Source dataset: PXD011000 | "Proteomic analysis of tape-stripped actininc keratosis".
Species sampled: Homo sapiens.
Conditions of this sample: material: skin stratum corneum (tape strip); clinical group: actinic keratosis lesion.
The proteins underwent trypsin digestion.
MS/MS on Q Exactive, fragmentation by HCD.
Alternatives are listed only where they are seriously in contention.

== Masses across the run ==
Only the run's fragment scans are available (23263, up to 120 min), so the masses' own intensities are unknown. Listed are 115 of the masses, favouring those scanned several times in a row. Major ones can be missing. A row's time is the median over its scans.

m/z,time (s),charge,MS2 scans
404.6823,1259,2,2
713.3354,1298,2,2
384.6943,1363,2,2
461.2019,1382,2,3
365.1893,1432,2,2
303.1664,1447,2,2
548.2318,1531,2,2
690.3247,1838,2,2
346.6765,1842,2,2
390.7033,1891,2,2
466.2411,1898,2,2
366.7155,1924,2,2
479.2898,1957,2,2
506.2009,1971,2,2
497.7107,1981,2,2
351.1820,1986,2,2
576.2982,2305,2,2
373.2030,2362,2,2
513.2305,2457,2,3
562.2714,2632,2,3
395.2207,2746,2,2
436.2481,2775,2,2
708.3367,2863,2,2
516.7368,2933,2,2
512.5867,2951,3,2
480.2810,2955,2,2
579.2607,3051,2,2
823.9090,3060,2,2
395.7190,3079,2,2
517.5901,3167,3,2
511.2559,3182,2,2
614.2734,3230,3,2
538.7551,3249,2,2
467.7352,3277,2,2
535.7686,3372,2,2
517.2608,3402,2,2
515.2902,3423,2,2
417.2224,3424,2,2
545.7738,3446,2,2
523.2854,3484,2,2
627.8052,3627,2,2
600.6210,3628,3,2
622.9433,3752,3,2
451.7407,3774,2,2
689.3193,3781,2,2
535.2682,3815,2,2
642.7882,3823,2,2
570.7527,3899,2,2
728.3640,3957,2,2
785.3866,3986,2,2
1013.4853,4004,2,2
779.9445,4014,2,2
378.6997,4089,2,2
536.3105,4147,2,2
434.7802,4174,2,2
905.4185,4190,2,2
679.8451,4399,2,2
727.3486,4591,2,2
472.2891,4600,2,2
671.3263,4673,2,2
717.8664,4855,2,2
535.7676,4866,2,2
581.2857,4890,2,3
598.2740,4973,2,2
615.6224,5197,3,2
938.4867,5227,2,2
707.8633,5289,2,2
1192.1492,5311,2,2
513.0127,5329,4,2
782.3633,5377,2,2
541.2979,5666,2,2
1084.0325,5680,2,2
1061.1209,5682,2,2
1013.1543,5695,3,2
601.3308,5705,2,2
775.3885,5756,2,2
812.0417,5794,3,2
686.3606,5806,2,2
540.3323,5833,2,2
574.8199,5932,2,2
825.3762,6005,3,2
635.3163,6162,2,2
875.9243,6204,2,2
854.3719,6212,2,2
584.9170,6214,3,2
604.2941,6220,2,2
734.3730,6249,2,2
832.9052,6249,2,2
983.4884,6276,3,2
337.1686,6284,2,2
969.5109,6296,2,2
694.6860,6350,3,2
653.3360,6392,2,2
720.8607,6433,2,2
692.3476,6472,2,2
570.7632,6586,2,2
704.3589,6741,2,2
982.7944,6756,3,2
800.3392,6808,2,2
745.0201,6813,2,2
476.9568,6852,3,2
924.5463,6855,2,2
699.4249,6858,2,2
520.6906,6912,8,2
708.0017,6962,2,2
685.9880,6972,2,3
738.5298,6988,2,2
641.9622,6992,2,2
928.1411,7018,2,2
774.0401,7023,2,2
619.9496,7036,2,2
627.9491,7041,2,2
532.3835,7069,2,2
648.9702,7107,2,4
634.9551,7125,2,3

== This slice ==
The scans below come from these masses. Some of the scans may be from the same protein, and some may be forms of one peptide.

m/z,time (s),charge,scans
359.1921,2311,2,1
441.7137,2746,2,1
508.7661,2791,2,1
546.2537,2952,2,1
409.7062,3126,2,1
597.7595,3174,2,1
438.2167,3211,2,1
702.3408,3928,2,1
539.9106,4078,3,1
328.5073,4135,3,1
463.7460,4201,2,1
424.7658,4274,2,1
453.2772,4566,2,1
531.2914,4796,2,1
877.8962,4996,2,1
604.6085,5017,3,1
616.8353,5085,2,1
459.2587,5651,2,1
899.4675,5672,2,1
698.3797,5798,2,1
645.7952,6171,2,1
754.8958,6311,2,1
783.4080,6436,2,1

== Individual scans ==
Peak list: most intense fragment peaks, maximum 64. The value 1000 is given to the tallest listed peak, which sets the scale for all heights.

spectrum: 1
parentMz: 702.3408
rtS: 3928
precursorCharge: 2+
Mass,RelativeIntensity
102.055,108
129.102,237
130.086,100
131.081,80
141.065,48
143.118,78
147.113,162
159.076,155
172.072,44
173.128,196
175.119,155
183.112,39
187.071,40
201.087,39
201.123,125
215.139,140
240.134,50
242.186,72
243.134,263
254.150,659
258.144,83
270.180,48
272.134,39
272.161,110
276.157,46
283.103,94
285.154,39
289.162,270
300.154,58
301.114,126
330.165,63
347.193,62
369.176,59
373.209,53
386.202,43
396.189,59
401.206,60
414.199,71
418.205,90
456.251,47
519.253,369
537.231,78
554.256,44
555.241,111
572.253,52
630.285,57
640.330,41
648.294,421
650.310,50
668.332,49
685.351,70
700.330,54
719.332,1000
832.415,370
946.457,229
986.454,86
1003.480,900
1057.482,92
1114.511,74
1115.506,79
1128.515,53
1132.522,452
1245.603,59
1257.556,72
Possible peptides:
  ASLEGNLAETENR [very high]
Peak labels:
102.055	imm E
131.081	a2
141.065	b2-H2O
159.076	b2
172.072	GN internal
173.128	SL-CO internal
175.119	y1
183.112	SL-H2O internal
187.071	EG internal
201.087	AE internal
201.123	SL internal
215.139	LE-CO internal
243.134	LE internal
254.150	b3-H2O
272.134	y2-NH3
272.161	b3
283.103	EGN-H2O internal
285.154	GNL internal
289.162	y2
300.154	LEG internal
301.114	EGN internal
330.165	SLE internal
373.209	a4
401.206	b4
414.199	LEGN internal
418.205	y3
519.253	y4
554.256	b6-H2O
555.241	b6-NH3
630.285	y5-H2O
648.294	y5
685.351	b7
719.332	y6
832.415	y7
946.457	y8
986.454	y9-NH3
1003.480	y9
1114.511	y10-H2O
1115.506	y10-H2O 13C
1132.522	y10
1245.603	y11

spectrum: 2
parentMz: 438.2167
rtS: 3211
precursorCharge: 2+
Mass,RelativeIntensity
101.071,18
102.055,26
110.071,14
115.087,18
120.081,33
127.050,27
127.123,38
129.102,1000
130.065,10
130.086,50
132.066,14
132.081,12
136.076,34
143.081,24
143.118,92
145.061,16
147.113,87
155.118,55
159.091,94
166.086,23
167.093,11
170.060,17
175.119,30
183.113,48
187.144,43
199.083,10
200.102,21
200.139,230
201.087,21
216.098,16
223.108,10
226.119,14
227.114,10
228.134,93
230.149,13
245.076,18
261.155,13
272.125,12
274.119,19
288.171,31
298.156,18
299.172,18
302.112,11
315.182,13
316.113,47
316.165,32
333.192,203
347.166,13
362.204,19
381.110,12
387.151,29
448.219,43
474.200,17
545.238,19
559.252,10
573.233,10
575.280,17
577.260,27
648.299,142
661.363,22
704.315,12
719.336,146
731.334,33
Possible peptides:
  [Carbamidomethyl]-VAAEDWK [high]
Peak labels:
102.055	imm E
115.087	AA-CO internal
129.102	a1
130.086	y1-NH3
143.081	AA internal
147.113	y1
159.091	imm W
200.139	a2
201.087	AE internal
228.134	b2
245.076	ED internal
272.125	AAE internal
274.119	DW-CO internal
299.172	b3
302.112	DW internal
315.182	y2-H2O
316.113	AED internal
316.165	y2-NH3
333.192	y2
387.151	AAED internal
448.219	y3
559.252	y4-H2O
577.260	y4
648.299	y5
719.336	y6

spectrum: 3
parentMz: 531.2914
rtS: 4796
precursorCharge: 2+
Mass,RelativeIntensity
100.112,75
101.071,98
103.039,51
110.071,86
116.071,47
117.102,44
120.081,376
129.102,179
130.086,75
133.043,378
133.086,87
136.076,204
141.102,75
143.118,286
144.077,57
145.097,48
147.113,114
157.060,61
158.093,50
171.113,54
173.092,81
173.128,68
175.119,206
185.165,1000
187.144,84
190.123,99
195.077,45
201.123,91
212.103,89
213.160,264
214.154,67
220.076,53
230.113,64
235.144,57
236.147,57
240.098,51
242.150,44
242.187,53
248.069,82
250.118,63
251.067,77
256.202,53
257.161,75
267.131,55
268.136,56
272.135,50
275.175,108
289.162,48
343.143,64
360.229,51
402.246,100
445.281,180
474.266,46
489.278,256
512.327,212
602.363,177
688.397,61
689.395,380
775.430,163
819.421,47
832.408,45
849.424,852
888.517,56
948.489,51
Possible peptides:
  LVC[Carbamidomethyl]SLSLNR [very high]
Peak labels:
133.043	imm C(cam)
158.093	y1-NH3
173.128	SL-CO internal
175.119	y1
185.165	a2
201.123	SL internal
213.160	b2
220.076	C[Carbamidomethyl]S-CO internal
248.069	C[Carbamidomethyl]S internal
272.135	y2-NH3
289.162	y2
402.246	y3
489.278	y4
602.363	y5
689.395	y6
849.424	y7
948.489	y8

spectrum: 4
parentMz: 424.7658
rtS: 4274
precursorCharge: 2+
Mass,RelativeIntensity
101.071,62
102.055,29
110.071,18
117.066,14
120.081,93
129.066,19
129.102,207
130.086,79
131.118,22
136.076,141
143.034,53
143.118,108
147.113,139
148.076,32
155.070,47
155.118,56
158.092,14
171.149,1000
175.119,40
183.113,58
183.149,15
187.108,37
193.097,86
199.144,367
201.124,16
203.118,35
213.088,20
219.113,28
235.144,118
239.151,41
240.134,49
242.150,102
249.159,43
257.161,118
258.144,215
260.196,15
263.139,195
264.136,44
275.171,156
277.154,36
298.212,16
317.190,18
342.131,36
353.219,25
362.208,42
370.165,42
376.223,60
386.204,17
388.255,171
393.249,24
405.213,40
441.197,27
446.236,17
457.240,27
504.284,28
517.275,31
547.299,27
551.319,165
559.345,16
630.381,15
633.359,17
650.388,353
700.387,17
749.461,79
Possible peptides:
  VVVYLQK [very high]
Peak labels:
101.071	imm Q
129.102	y1-H2O
130.086	y1-NH3
136.076	imm Y
147.113	y1
171.149	a2
199.144	b2
235.144	VY-CO internal
242.150	LQ internal
249.159	YL-CO internal
257.161	y2-H2O
258.144	y2-NH3
263.139	VY internal
275.171	y2
277.154	YL internal
298.212	b3
362.208	VVY internal
376.223	VYL internal
388.255	y3
405.213	YLQ internal
504.284	VYLQ internal
551.319	y4
633.359	y5-NH3
650.388	y5
749.461	y6

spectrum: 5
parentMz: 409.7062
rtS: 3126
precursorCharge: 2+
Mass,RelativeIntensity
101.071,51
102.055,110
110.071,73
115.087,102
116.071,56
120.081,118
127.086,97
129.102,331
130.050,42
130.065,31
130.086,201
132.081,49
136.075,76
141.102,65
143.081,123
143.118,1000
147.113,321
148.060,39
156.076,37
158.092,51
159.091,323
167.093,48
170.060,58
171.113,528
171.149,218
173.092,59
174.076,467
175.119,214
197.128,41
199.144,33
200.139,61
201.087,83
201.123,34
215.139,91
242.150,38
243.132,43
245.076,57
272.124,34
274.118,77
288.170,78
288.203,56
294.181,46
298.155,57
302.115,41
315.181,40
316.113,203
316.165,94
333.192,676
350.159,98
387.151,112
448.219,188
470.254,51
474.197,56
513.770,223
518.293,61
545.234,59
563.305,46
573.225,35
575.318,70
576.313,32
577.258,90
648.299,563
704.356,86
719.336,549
Against scan 2, this peptide measures about 57.02 Da lighter. Shared peaks include scan 2's y1, y2, y3, y4, y5 and y6. Shifted by that mass: that scan's b2 to 171.113, b3 to 242.150.
Possible peptides:
  VAAEDWK [very high]
Peak labels:
102.055	imm E
115.087	AA-CO internal
129.102	y1-H2O
130.086	y1-NH3
143.081	AA internal
143.118	a2
147.113	y1
159.091	imm W
171.113	b2
173.092	AE-CO internal
201.087	AE internal
242.150	b3
245.076	ED internal
272.124	AAE internal
274.118	DW-CO internal
302.115	DW internal
315.181	y2-H2O
316.113	AED internal
316.165	y2-NH3
333.192	y2
387.151	AAED internal
448.219	y3
577.258	y4
648.299	y5
719.336	y6

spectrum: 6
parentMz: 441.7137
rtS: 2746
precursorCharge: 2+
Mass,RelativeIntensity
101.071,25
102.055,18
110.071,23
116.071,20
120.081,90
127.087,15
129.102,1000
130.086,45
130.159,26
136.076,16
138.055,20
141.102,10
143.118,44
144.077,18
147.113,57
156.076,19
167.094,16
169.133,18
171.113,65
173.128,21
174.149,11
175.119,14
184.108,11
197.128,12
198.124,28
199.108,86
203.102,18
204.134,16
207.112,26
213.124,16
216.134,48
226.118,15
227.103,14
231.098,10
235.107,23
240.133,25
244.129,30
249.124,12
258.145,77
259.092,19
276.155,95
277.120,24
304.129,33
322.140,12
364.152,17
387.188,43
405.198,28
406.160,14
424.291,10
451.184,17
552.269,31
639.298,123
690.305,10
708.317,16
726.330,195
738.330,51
Possible peptides:
  [Carbamidomethyl]-VSSFEEK [high]
Peak labels:
102.055	imm E
120.081	imm F
129.102	a1
130.086	y1-NH3
147.113	y1
207.112	SF-CO internal
216.134	a2
226.118	b2-H2O
231.098	EE-CO internal
235.107	SF internal
244.129	b2
249.124	FE-CO internal
258.145	y2-H2O
259.092	EE internal
276.155	y2
277.120	FE internal
304.129	SSF-H2O internal
322.140	SSF internal
364.152	SFE internal
387.188	y3-H2O
405.198	y3
406.160	FEE internal
451.184	SSFE internal
552.269	y4
639.298	y5
708.317	y6-H2O
726.330	y6

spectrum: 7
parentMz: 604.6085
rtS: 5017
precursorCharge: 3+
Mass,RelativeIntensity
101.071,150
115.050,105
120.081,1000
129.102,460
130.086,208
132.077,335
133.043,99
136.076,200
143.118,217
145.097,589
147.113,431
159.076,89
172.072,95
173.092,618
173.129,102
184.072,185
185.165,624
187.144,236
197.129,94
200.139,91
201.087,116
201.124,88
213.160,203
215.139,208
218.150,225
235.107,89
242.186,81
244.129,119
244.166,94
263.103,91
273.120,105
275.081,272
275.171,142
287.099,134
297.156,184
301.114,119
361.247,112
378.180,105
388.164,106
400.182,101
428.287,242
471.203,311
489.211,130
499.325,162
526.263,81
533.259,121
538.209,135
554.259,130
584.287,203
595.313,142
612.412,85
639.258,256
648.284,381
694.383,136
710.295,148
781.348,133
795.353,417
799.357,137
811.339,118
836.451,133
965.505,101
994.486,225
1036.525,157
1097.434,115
Possible peptides:
  [Carbamidomethyl]-GC[Carbamidomethyl]ITIIGGGDTATC[Carbamidomethyl]C[Carbamidomethyl]AK [high]
Peak labels:
115.050	b1
129.102	y1-H2O
130.086	y1-NH3
133.043	imm C(cam)
147.113	y1
172.072	GGG internal
200.139	y2-H2O
201.124	y2-NH3
218.150	y2
275.081	b2
287.099	GGGD internal
378.180	y3
388.164	b3
471.203	b4-H2O
489.211	b4
538.209	y4
584.287	b5-H2O
639.258	y5
710.295	y6
811.339	y7
1097.434	y11

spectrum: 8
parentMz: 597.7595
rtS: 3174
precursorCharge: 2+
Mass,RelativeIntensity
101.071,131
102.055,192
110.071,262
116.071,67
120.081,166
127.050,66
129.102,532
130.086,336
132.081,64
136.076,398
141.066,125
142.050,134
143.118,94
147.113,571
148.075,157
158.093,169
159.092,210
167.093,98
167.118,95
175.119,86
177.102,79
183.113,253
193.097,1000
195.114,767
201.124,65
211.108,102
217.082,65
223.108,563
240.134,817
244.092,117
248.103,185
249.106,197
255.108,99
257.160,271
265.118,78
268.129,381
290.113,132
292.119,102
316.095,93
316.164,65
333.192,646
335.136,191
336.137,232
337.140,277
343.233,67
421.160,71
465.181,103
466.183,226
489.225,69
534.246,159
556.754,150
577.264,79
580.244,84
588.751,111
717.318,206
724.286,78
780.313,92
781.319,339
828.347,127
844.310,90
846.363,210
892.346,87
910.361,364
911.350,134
Possible peptides:
  [Carbamidomethyl]-QVEGM[Oxidation]EDWK [moderate]
Peak labels:
101.071	imm Q
102.055	imm E
129.102	y1-H2O
130.086	y1-NH3
147.113	y1
158.093	a1
159.092	imm W
257.160	a2
268.129	b2-NH3
316.164	y2-NH3
333.192	y2
577.264	y4
588.751	parent-H2O²⁺
717.318	y6-CH4SO
781.319	y6
844.310	b7-H2O
846.363	y7-CH4SO
892.346	y7-H2O
910.361	y7

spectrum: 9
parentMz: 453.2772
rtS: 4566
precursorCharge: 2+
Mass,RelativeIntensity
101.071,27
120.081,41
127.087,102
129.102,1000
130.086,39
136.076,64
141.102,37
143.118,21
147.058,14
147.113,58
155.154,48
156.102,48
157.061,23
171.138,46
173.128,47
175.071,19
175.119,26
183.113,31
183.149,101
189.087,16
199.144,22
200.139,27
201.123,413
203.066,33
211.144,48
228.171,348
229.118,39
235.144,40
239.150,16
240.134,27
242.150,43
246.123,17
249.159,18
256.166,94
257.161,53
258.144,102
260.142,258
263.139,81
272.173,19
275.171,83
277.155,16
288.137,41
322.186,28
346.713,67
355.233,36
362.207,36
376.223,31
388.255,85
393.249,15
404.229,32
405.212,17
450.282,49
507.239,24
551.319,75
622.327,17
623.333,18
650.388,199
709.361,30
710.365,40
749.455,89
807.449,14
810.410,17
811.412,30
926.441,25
Compared with scan 4, this peptide measures about 57.02 Da heavier. Recurring here: that scan's y1, y2, y3, y4, y5 and y6. Moved by the same mass: that scan's b2 to 256.166, b3 to 355.233.
Possible peptides:
  [Carbamidomethyl]-VVVYLQK [high]
Peak labels:
101.071	imm Q
129.102	a1
130.086	y1-NH3
136.076	imm Y
147.113	y1
199.144	VV internal
228.171	a2
235.144	VY-CO internal
242.150	LQ internal
249.159	YL-CO internal
256.166	b2
257.161	y2-H2O
258.144	y2-NH3
263.139	VY internal
275.171	y2
277.155	YL internal
355.233	b3
362.207	VVY internal
376.223	VYL internal
388.255	y3
405.212	YLQ internal
551.319	y4
650.388	y5
749.455	y6

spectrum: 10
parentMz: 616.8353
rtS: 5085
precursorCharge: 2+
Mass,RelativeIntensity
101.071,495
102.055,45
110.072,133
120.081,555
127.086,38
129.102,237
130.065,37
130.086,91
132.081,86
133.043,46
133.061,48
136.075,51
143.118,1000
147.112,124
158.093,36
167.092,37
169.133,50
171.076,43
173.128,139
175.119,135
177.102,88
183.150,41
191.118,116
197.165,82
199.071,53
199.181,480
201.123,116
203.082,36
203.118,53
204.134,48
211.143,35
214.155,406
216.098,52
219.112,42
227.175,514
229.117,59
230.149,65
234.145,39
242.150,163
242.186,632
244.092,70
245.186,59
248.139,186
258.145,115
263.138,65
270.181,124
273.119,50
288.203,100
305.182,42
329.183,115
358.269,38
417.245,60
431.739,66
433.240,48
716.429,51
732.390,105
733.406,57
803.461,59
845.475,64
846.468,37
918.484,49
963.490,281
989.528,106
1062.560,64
Possible peptides:
  [Carbamidomethyl]-LVC[Carbamidomethyl]SGLLQASK [moderate]
Peak labels:
101.071	imm Q
129.102	y1-H2O
130.086	y1-NH3
133.043	imm C(cam)
143.118	a1
147.112	y1
234.145	y2
242.186	a2
258.145	SGL internal
270.181	b2
305.182	y3
433.240	y4
716.429	y7
803.461	y8
963.490	y9
1062.560	y10

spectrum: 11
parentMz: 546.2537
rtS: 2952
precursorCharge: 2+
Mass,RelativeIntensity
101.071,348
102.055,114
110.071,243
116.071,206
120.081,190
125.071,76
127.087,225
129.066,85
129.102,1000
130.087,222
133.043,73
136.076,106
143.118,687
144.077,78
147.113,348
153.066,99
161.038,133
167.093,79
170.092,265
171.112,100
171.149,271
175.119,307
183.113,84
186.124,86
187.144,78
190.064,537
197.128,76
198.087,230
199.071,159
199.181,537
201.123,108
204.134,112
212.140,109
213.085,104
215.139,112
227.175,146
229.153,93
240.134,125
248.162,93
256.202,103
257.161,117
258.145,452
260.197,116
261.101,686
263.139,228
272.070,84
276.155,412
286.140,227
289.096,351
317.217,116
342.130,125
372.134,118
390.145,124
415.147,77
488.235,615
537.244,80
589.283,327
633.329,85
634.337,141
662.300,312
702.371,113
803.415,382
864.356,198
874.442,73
Possible peptides:
  [Carbamidomethyl]-C[Carbamidomethyl]ATITPDEK [moderate]
Peak labels:
102.055	imm E
129.102	y1-H2O
130.087	y1-NH3
133.043	imm C(cam)
147.113	y1
190.064	a1
258.145	y2-H2O
261.101	a2
276.155	y2
286.140	y5-H2O²⁺
289.096	b2
342.130	PDE internal
372.134	b3-H2O
390.145	b3
488.235	y4
589.283	y5
702.371	y6
803.415	y7

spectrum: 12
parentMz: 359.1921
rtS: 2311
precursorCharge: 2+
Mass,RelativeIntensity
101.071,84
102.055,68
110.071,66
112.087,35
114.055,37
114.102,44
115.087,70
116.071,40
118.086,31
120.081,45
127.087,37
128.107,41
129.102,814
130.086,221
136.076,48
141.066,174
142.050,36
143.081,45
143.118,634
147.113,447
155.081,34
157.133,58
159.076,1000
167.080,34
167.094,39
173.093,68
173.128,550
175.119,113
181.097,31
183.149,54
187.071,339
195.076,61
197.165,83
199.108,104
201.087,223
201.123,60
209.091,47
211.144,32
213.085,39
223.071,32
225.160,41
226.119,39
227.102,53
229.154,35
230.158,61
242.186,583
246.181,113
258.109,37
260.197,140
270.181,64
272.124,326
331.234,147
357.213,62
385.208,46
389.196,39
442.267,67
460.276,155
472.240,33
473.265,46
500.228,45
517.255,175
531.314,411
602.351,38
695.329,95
Possible peptides:
  DAAEAIK [very high]
Peak labels:
102.055	imm E
129.102	y1-H2O
130.086	y1-NH3
147.113	y1
159.076	a2
187.071	b2
242.186	y2-H2O
258.109	b3
260.197	y2
272.124	AAE internal
331.234	y3
385.208	AEAI internal
442.267	y4-H2O
460.276	y4
531.314	y5
602.351	y6

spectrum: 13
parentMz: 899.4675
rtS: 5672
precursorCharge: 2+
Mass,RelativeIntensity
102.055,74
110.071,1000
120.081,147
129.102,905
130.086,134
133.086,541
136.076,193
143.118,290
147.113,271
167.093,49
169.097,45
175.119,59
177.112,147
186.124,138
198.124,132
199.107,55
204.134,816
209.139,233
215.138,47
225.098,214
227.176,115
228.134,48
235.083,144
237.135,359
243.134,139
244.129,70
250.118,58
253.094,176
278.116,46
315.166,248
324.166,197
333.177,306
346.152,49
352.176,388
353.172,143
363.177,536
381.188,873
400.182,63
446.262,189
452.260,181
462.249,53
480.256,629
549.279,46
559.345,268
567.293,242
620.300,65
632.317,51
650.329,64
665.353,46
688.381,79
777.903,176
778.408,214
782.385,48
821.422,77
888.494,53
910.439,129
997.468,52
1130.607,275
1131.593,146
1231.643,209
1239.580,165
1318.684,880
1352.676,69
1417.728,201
Possible peptides:
  [Carbamidomethyl]-VSHVSTGGGASLELLEGK [moderate]
Peak labels:
102.055	imm E
110.071	imm H
129.102	a1
130.086	y1-NH3
147.113	y1
186.124	y2-H2O
204.134	y2
209.139	HV-CO internal
215.138	LE-CO internal
225.098	SH internal
227.176	LL internal
237.135	HV internal
243.134	LE internal
244.129	b2
315.166	y3-H2O
324.166	SHV internal
333.177	y3
363.177	b3-H2O
381.188	b3
446.262	y4
452.260	a4
462.249	b4-H2O
480.256	b4
549.279	b5-H2O
559.345	y5
567.293	b5
620.300	b13²⁺
650.329	b6-H2O
688.381	y6
777.903	y16²⁺
778.408	y16²⁺ 13C
782.385	b8
821.422	y17²⁺
888.494	y8
910.439	b10
997.468	b11
1130.607	y12
1231.643	y13
1239.580	b13
1318.684	y14
1352.676	b14

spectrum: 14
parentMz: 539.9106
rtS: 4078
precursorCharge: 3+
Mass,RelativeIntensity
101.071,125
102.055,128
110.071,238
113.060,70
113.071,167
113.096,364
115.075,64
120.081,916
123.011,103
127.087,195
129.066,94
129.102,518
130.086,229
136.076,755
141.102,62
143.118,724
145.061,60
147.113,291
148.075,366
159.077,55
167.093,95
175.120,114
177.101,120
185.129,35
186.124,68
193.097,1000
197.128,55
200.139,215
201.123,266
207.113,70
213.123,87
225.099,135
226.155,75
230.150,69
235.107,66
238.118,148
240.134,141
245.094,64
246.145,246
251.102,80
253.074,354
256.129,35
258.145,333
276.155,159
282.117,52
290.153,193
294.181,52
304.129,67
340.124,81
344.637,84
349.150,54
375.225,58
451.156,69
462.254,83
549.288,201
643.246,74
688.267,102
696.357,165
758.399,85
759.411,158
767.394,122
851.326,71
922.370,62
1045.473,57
Possible peptides:
  [Carbamidomethyl]-YQSHDYAFSSVEK [moderate]
Peak labels:
101.071	imm Q
102.055	imm E
110.071	imm H
120.081	imm F
129.102	y1-H2O
130.086	y1-NH3
136.076	imm Y
147.113	y1
193.097	a1
207.113	YA-CO internal
225.099	SH internal
235.107	YA internal
258.145	y2-H2O
276.155	y2
340.124	SHD internal
344.637	b5²⁺
349.150	b2
375.225	y3
462.254	y4
549.288	y5
688.267	b5
696.357	y6
767.394	y7
851.326	b6
922.370	b7
1045.473	y9

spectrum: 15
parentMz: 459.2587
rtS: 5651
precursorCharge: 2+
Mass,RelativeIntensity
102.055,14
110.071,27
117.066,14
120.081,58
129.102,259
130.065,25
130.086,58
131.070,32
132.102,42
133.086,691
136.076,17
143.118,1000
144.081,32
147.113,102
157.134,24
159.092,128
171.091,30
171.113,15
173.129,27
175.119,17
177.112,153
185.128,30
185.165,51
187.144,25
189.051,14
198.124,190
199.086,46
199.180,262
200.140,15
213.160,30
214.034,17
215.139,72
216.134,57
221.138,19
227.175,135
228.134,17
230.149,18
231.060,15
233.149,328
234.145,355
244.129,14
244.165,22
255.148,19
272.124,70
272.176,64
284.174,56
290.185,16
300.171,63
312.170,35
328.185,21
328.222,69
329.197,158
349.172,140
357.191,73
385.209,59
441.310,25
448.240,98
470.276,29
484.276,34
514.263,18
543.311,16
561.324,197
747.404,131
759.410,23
Possible peptides:
  [Carbamidomethyl]-IWLVDSK [high]
Peak labels:
129.102	y1-H2O
130.086	y1-NH3
143.118	a1
147.113	y1
159.092	imm W
171.113	b1
185.165	LV-CO internal
213.160	LV internal
216.134	y2-H2O
234.145	y2
272.176	WL-CO internal
300.171	WL internal
328.185	LVD internal
329.197	a2
349.172	y3
357.191	b2
448.240	y4
470.276	b3
514.263	WLVD internal
543.311	y5-H2O
561.324	y5
747.404	y6

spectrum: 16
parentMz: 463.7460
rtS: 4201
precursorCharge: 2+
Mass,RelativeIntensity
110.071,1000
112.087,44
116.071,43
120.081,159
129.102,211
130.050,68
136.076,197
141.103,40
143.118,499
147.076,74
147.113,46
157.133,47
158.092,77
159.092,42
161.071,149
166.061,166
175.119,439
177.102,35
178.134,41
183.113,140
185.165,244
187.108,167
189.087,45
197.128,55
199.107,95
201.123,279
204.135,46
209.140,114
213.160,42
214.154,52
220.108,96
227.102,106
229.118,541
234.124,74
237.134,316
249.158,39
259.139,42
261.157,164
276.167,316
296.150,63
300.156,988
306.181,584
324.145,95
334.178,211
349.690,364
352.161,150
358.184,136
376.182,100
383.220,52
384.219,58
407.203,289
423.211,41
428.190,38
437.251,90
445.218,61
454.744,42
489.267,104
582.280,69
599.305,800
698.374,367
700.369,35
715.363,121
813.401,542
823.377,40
Possible peptides:
  IDVHWTR [very high]
Peak labels:
110.071	imm H
112.087	imm R-NH3
158.092	y1-NH3
159.092	imm W
175.119	y1
201.123	a2
209.140	VH-CO internal
229.118	b2
237.134	VH internal
259.139	y2-NH3
276.167	y2
296.150	HW-CO internal
300.156	y4²⁺
324.145	HW internal
349.690	y5²⁺
352.161	DVH internal
407.203	y6²⁺
423.211	VHW internal
445.218	y3-NH3
454.744	parent-H2O²⁺
582.280	y4-NH3
599.305	y4
698.374	y5
813.401	y6

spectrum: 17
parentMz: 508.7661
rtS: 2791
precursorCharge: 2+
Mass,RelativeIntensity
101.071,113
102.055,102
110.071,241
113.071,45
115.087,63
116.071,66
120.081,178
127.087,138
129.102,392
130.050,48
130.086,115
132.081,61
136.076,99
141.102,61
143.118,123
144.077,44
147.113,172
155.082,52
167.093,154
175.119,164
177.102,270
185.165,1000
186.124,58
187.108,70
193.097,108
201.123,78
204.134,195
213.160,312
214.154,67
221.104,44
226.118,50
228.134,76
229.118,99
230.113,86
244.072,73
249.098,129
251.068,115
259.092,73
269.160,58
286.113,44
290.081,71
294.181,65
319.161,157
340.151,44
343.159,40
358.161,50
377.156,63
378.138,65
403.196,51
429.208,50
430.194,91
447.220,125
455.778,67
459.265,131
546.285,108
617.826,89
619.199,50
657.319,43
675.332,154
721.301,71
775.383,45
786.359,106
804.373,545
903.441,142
Possible peptides:
  IVEEVQDGK [very high]
Peak labels:
101.071	imm Q
102.055	imm E
129.102	y1-H2O
130.086	y1-NH3
147.113	y1
185.165	a2
186.124	y2-H2O
187.108	y2-NH3
201.123	VE-CO internal
204.134	y2
213.160	b2
228.134	VQ internal
229.118	VE internal
259.092	EE internal
319.161	y3
340.151	VEE-H2O internal
343.159	VQD internal
358.161	VEE internal
429.208	y4-H2O
430.194	y4-NH3
447.220	y4
546.285	y5
657.319	y6-H2O
675.332	y6
786.359	y7-H2O
804.373	y7
903.441	y8

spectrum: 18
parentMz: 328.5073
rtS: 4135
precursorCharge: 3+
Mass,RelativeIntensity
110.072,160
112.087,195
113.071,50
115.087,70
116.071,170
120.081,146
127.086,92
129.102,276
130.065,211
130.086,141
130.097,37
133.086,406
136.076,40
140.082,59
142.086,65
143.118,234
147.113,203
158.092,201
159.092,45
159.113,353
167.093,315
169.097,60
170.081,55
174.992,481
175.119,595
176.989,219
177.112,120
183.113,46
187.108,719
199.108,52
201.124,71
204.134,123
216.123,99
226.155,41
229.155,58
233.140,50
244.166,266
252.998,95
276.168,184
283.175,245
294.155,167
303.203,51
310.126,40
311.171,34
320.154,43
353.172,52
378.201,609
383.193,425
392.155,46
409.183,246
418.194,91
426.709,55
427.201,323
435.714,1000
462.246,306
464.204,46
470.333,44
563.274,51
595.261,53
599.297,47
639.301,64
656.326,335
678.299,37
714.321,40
Against scan 16, the neutral mass is about 57.02 Da heavier. The peaks in common include that scan's y1 and y2. Moved by the same mass, divided by the ion's charge: scan 16's y4 to 656.326, y5²⁺ to 378.201, y6²⁺ to 435.714.
Possible peptides:
  IDVH[Carbamidomethyl]WTR [moderate]
Peak labels:
110.072	imm H
112.087	imm R-NH3
158.092	y1-NH3
159.092	imm W
175.119	y1
201.124	a2
276.168	y2
320.154	y4-NH3²⁺
378.201	y5²⁺
409.183	DVH[Carbamidomethyl] internal
426.709	y6-H2O²⁺
427.201	y6-NH3²⁺
435.714	y6²⁺
462.246	y3
595.261	DVH[Carbamidomethyl]W internal
639.301	y4-NH3
656.326	y4

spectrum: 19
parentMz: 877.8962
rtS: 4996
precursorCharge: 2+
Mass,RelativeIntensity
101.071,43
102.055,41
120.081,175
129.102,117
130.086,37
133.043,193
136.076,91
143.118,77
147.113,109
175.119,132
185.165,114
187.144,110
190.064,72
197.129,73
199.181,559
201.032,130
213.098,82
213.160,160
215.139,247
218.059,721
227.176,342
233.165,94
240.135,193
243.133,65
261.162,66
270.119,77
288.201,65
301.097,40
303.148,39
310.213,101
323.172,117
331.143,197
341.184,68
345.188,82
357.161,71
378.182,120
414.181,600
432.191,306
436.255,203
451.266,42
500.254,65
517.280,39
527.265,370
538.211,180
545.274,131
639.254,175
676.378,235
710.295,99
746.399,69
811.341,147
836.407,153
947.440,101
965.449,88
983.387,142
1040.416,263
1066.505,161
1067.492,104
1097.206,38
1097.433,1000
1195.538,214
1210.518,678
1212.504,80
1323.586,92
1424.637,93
Relative to scan 7, this peptide measures about 57.03 Da lighter. Shared peaks include scan 7's y1, y3, y4, y5, y6, y7 and y11. Shifted by that mass: scan 7's b2 to 218.059, b3 to 331.143, b4 to 432.191.
Possible peptides:
  GC[Carbamidomethyl]ITIIGGGDTATC[Carbamidomethyl]C[Carbamidomethyl]AK [very high]
Peak labels:
129.102	y1-H2O
130.086	y1-NH3
133.043	imm C(cam)
147.113	y1
187.144	IT-CO internal
190.064	a2
197.129	IT-H2O internal
199.181	II-CO internal
215.139	IT internal
218.059	b2
227.176	II internal
303.148	a3
331.143	b3
378.182	y3
414.181	b4-H2O
432.191	b4
517.280	a5
527.265	b5-H2O
538.211	y4
545.274	b5
639.254	y5
710.295	y6
811.341	y7
983.387	y9
1040.416	y10
1097.433	y11
1210.518	y12
1323.586	y13
1424.637	y14

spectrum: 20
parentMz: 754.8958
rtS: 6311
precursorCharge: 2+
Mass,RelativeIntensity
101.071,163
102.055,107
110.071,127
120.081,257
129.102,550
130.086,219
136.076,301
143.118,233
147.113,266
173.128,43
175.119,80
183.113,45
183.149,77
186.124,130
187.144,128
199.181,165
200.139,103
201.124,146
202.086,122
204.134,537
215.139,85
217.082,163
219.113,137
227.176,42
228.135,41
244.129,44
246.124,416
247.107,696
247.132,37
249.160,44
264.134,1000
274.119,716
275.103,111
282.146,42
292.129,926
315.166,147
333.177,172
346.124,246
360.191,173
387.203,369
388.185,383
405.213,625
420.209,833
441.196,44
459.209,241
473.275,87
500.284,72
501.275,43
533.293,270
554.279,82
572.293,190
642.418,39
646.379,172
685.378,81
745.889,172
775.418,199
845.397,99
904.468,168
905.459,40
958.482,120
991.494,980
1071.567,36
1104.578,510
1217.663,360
Possible peptides:
  QYIISEELISEGK [very high]
Peak labels:
101.071	a1
102.055	imm E
129.102	y1-H2O
130.086	y1-NH3
136.076	imm Y
147.113	y1
173.128	IS-CO internal
183.113	IS-H2O internal
186.124	y2-H2O
199.181	II-CO internal
201.124	IS internal
204.134	y2
217.082	SE internal
227.176	II internal
264.134	a2
274.119	b2-H2O
275.103	b2-NH3
292.129	b2
315.166	y3-H2O
333.177	y3
346.124	SEE internal
387.203	b3-H2O
388.185	b3-NH3
405.213	b3
420.209	y4
459.209	ISEE internal
500.284	b4-H2O
501.275	b4-NH3
533.293	y5
646.379	y6
745.889	parent-H2O²⁺
775.418	y7
845.397	b7-H2O
904.468	y8
958.482	b8-H2O
991.494	y9
1071.567	b9-H2O
1104.578	y10
1217.663	y11

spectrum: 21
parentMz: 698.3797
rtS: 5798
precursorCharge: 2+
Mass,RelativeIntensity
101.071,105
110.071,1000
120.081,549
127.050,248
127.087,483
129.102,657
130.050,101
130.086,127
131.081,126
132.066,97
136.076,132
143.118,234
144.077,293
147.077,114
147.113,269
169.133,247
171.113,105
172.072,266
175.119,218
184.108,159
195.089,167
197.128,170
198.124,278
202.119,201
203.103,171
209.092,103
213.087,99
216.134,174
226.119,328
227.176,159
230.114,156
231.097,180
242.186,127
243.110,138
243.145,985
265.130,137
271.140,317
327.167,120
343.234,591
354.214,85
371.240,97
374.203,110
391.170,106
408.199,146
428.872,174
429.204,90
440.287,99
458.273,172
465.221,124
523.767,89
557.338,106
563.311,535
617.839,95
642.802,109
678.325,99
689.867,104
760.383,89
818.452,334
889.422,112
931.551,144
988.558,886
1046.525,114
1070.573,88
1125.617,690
Possible peptides:
  [Carbamidomethyl]-NVHGINFVSPVR [high]
Peak labels:
110.071	imm H
120.081	imm F
143.118	GI-CO internal
144.077	a1
169.133	PV-CO internal
171.113	GI internal
172.072	b1
175.119	y1
195.089	HG internal
197.128	PV internal
243.145	a2
271.140	b2
354.214	y3-NH3
371.240	y3
391.170	b3-NH3
408.199	b3
458.273	y4
465.221	b4
557.338	y5
563.311	y10²⁺
689.867	parent-NH3²⁺
818.452	y7
988.558	y9
1125.617	y10

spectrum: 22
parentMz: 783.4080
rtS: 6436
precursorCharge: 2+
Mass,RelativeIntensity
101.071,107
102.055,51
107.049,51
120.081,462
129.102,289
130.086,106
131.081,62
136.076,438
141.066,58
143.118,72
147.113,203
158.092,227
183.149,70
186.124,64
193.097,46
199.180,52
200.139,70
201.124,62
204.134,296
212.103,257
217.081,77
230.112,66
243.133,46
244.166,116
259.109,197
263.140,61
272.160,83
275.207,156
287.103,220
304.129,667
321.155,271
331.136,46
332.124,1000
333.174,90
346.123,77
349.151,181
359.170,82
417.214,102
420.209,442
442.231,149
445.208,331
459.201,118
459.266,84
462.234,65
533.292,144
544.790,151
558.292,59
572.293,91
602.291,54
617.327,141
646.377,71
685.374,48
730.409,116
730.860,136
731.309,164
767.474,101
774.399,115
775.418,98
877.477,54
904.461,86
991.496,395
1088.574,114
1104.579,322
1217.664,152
Possible peptides: not identified

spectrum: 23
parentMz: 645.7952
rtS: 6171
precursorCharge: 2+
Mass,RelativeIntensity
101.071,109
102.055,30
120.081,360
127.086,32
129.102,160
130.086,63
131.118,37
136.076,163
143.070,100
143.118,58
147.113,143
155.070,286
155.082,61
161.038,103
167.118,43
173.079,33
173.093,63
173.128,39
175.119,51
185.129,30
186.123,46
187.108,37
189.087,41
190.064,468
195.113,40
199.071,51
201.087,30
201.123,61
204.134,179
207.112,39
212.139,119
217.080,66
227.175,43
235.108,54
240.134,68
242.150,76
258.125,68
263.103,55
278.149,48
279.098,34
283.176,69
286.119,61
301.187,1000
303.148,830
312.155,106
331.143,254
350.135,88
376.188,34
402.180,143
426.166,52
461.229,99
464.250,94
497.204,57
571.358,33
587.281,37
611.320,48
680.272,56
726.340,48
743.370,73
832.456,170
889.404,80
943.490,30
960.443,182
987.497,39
Possible peptides:
  [Carbamidomethyl]-C[Carbamidomethyl]LAYDFYPGK [moderate]
Peak labels:
120.081	imm F
127.086	PG-CO internal
129.102	y1-H2O
130.086	y1-NH3
136.076	imm Y
147.113	y1
155.082	PG internal
185.129	LA internal
186.123	y2-H2O
187.108	y2-NH3
190.064	a1
204.134	y2
207.112	AY-CO internal
235.108	AY internal
263.103	DF internal
279.098	YD internal
283.176	y3-H2O
301.187	y3
303.148	a2
331.143	b2
350.135	AYD internal
402.180	b3
426.166	YDF internal
464.250	y4
497.204	AYDF internal
611.320	y5
680.272	b5
726.340	y6
889.404	y7
960.443	y8

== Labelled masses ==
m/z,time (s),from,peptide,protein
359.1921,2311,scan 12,DAAEAIK,IDH1
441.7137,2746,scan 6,[Carbamidomethyl]-VSSFEEK,MDH2
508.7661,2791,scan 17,IVEEVQDGK,KRT17 (or a close relative)
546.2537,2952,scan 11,[Carbamidomethyl]-C[Carbamidomethyl]ATITPDEK (uncertain),"IDH1, if the peptide is right"
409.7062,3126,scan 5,VAAEDWK,IGHA1 (or a close relative)
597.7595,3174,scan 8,[Carbamidomethyl]-QVEGM[Oxidation]EDWK (uncertain),"AZGP1, if the peptide is right"
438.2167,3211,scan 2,[Carbamidomethyl]-VAAEDWK,IGHA1 (or a close relative)
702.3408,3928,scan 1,ASLEGNLAETENR,KRT17 (or a close relative)
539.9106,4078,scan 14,[Carbamidomethyl]-YQSHDYAFSSVEK (uncertain),"PCYOX1, if the peptide is right"
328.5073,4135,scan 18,IDVH[Carbamidomethyl]WTR (uncertain),"AZGP1, if the peptide is right"
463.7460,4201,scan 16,IDVHWTR,AZGP1
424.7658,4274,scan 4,VVVYLQK,CTSC
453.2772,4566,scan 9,[Carbamidomethyl]-VVVYLQK,CTSC
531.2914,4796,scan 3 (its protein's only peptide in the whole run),LVC[Carbamidomethyl]SLSLNR,BPIFC (rests on one peptide)
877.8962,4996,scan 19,GC[Carbamidomethyl]ITIIGGGDTATC[Carbamidomethyl]C[Carbamidomethyl]AK,PGK1
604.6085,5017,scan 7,[Carbamidomethyl]-GC[Carbamidomethyl]ITIIGGGDTATC[Carbamidomethyl]C[Carbamidomethyl]AK,PGK1
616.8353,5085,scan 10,[Carbamidomethyl]-LVC[Carbamidomethyl]SGLLQASK (uncertain),"PCYOX1, if the peptide is right"
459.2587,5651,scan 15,[Carbamidomethyl]-IWLVDSK,ME1
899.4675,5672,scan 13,[Carbamidomethyl]-VSHVSTGGGASLELLEGK (uncertain),"PGK1 (or a close relative), if the peptide is right"
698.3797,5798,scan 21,[Carbamidomethyl]-NVHGINFVSPVR,CTSC
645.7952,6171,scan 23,[Carbamidomethyl]-C[Carbamidomethyl]LAYDFYPGK (uncertain),"AZGP1, if the peptide is right"
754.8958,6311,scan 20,QYIISEELISEGK,NUDT5
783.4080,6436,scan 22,no label,-

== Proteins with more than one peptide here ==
- Scans 1 and 17: 2 peptides of Keratin, type I cytoskeletal 17 (KRT17, Q04695). These scans cover residues 322-334 and 411-419 of its 432 residues.
- Scans 4, 9 and 21: 2 peptides of Dipeptidyl peptidase 1 (CTSC, P53634). These scans cover residues 64-70 and 239-250 of its 463 residues.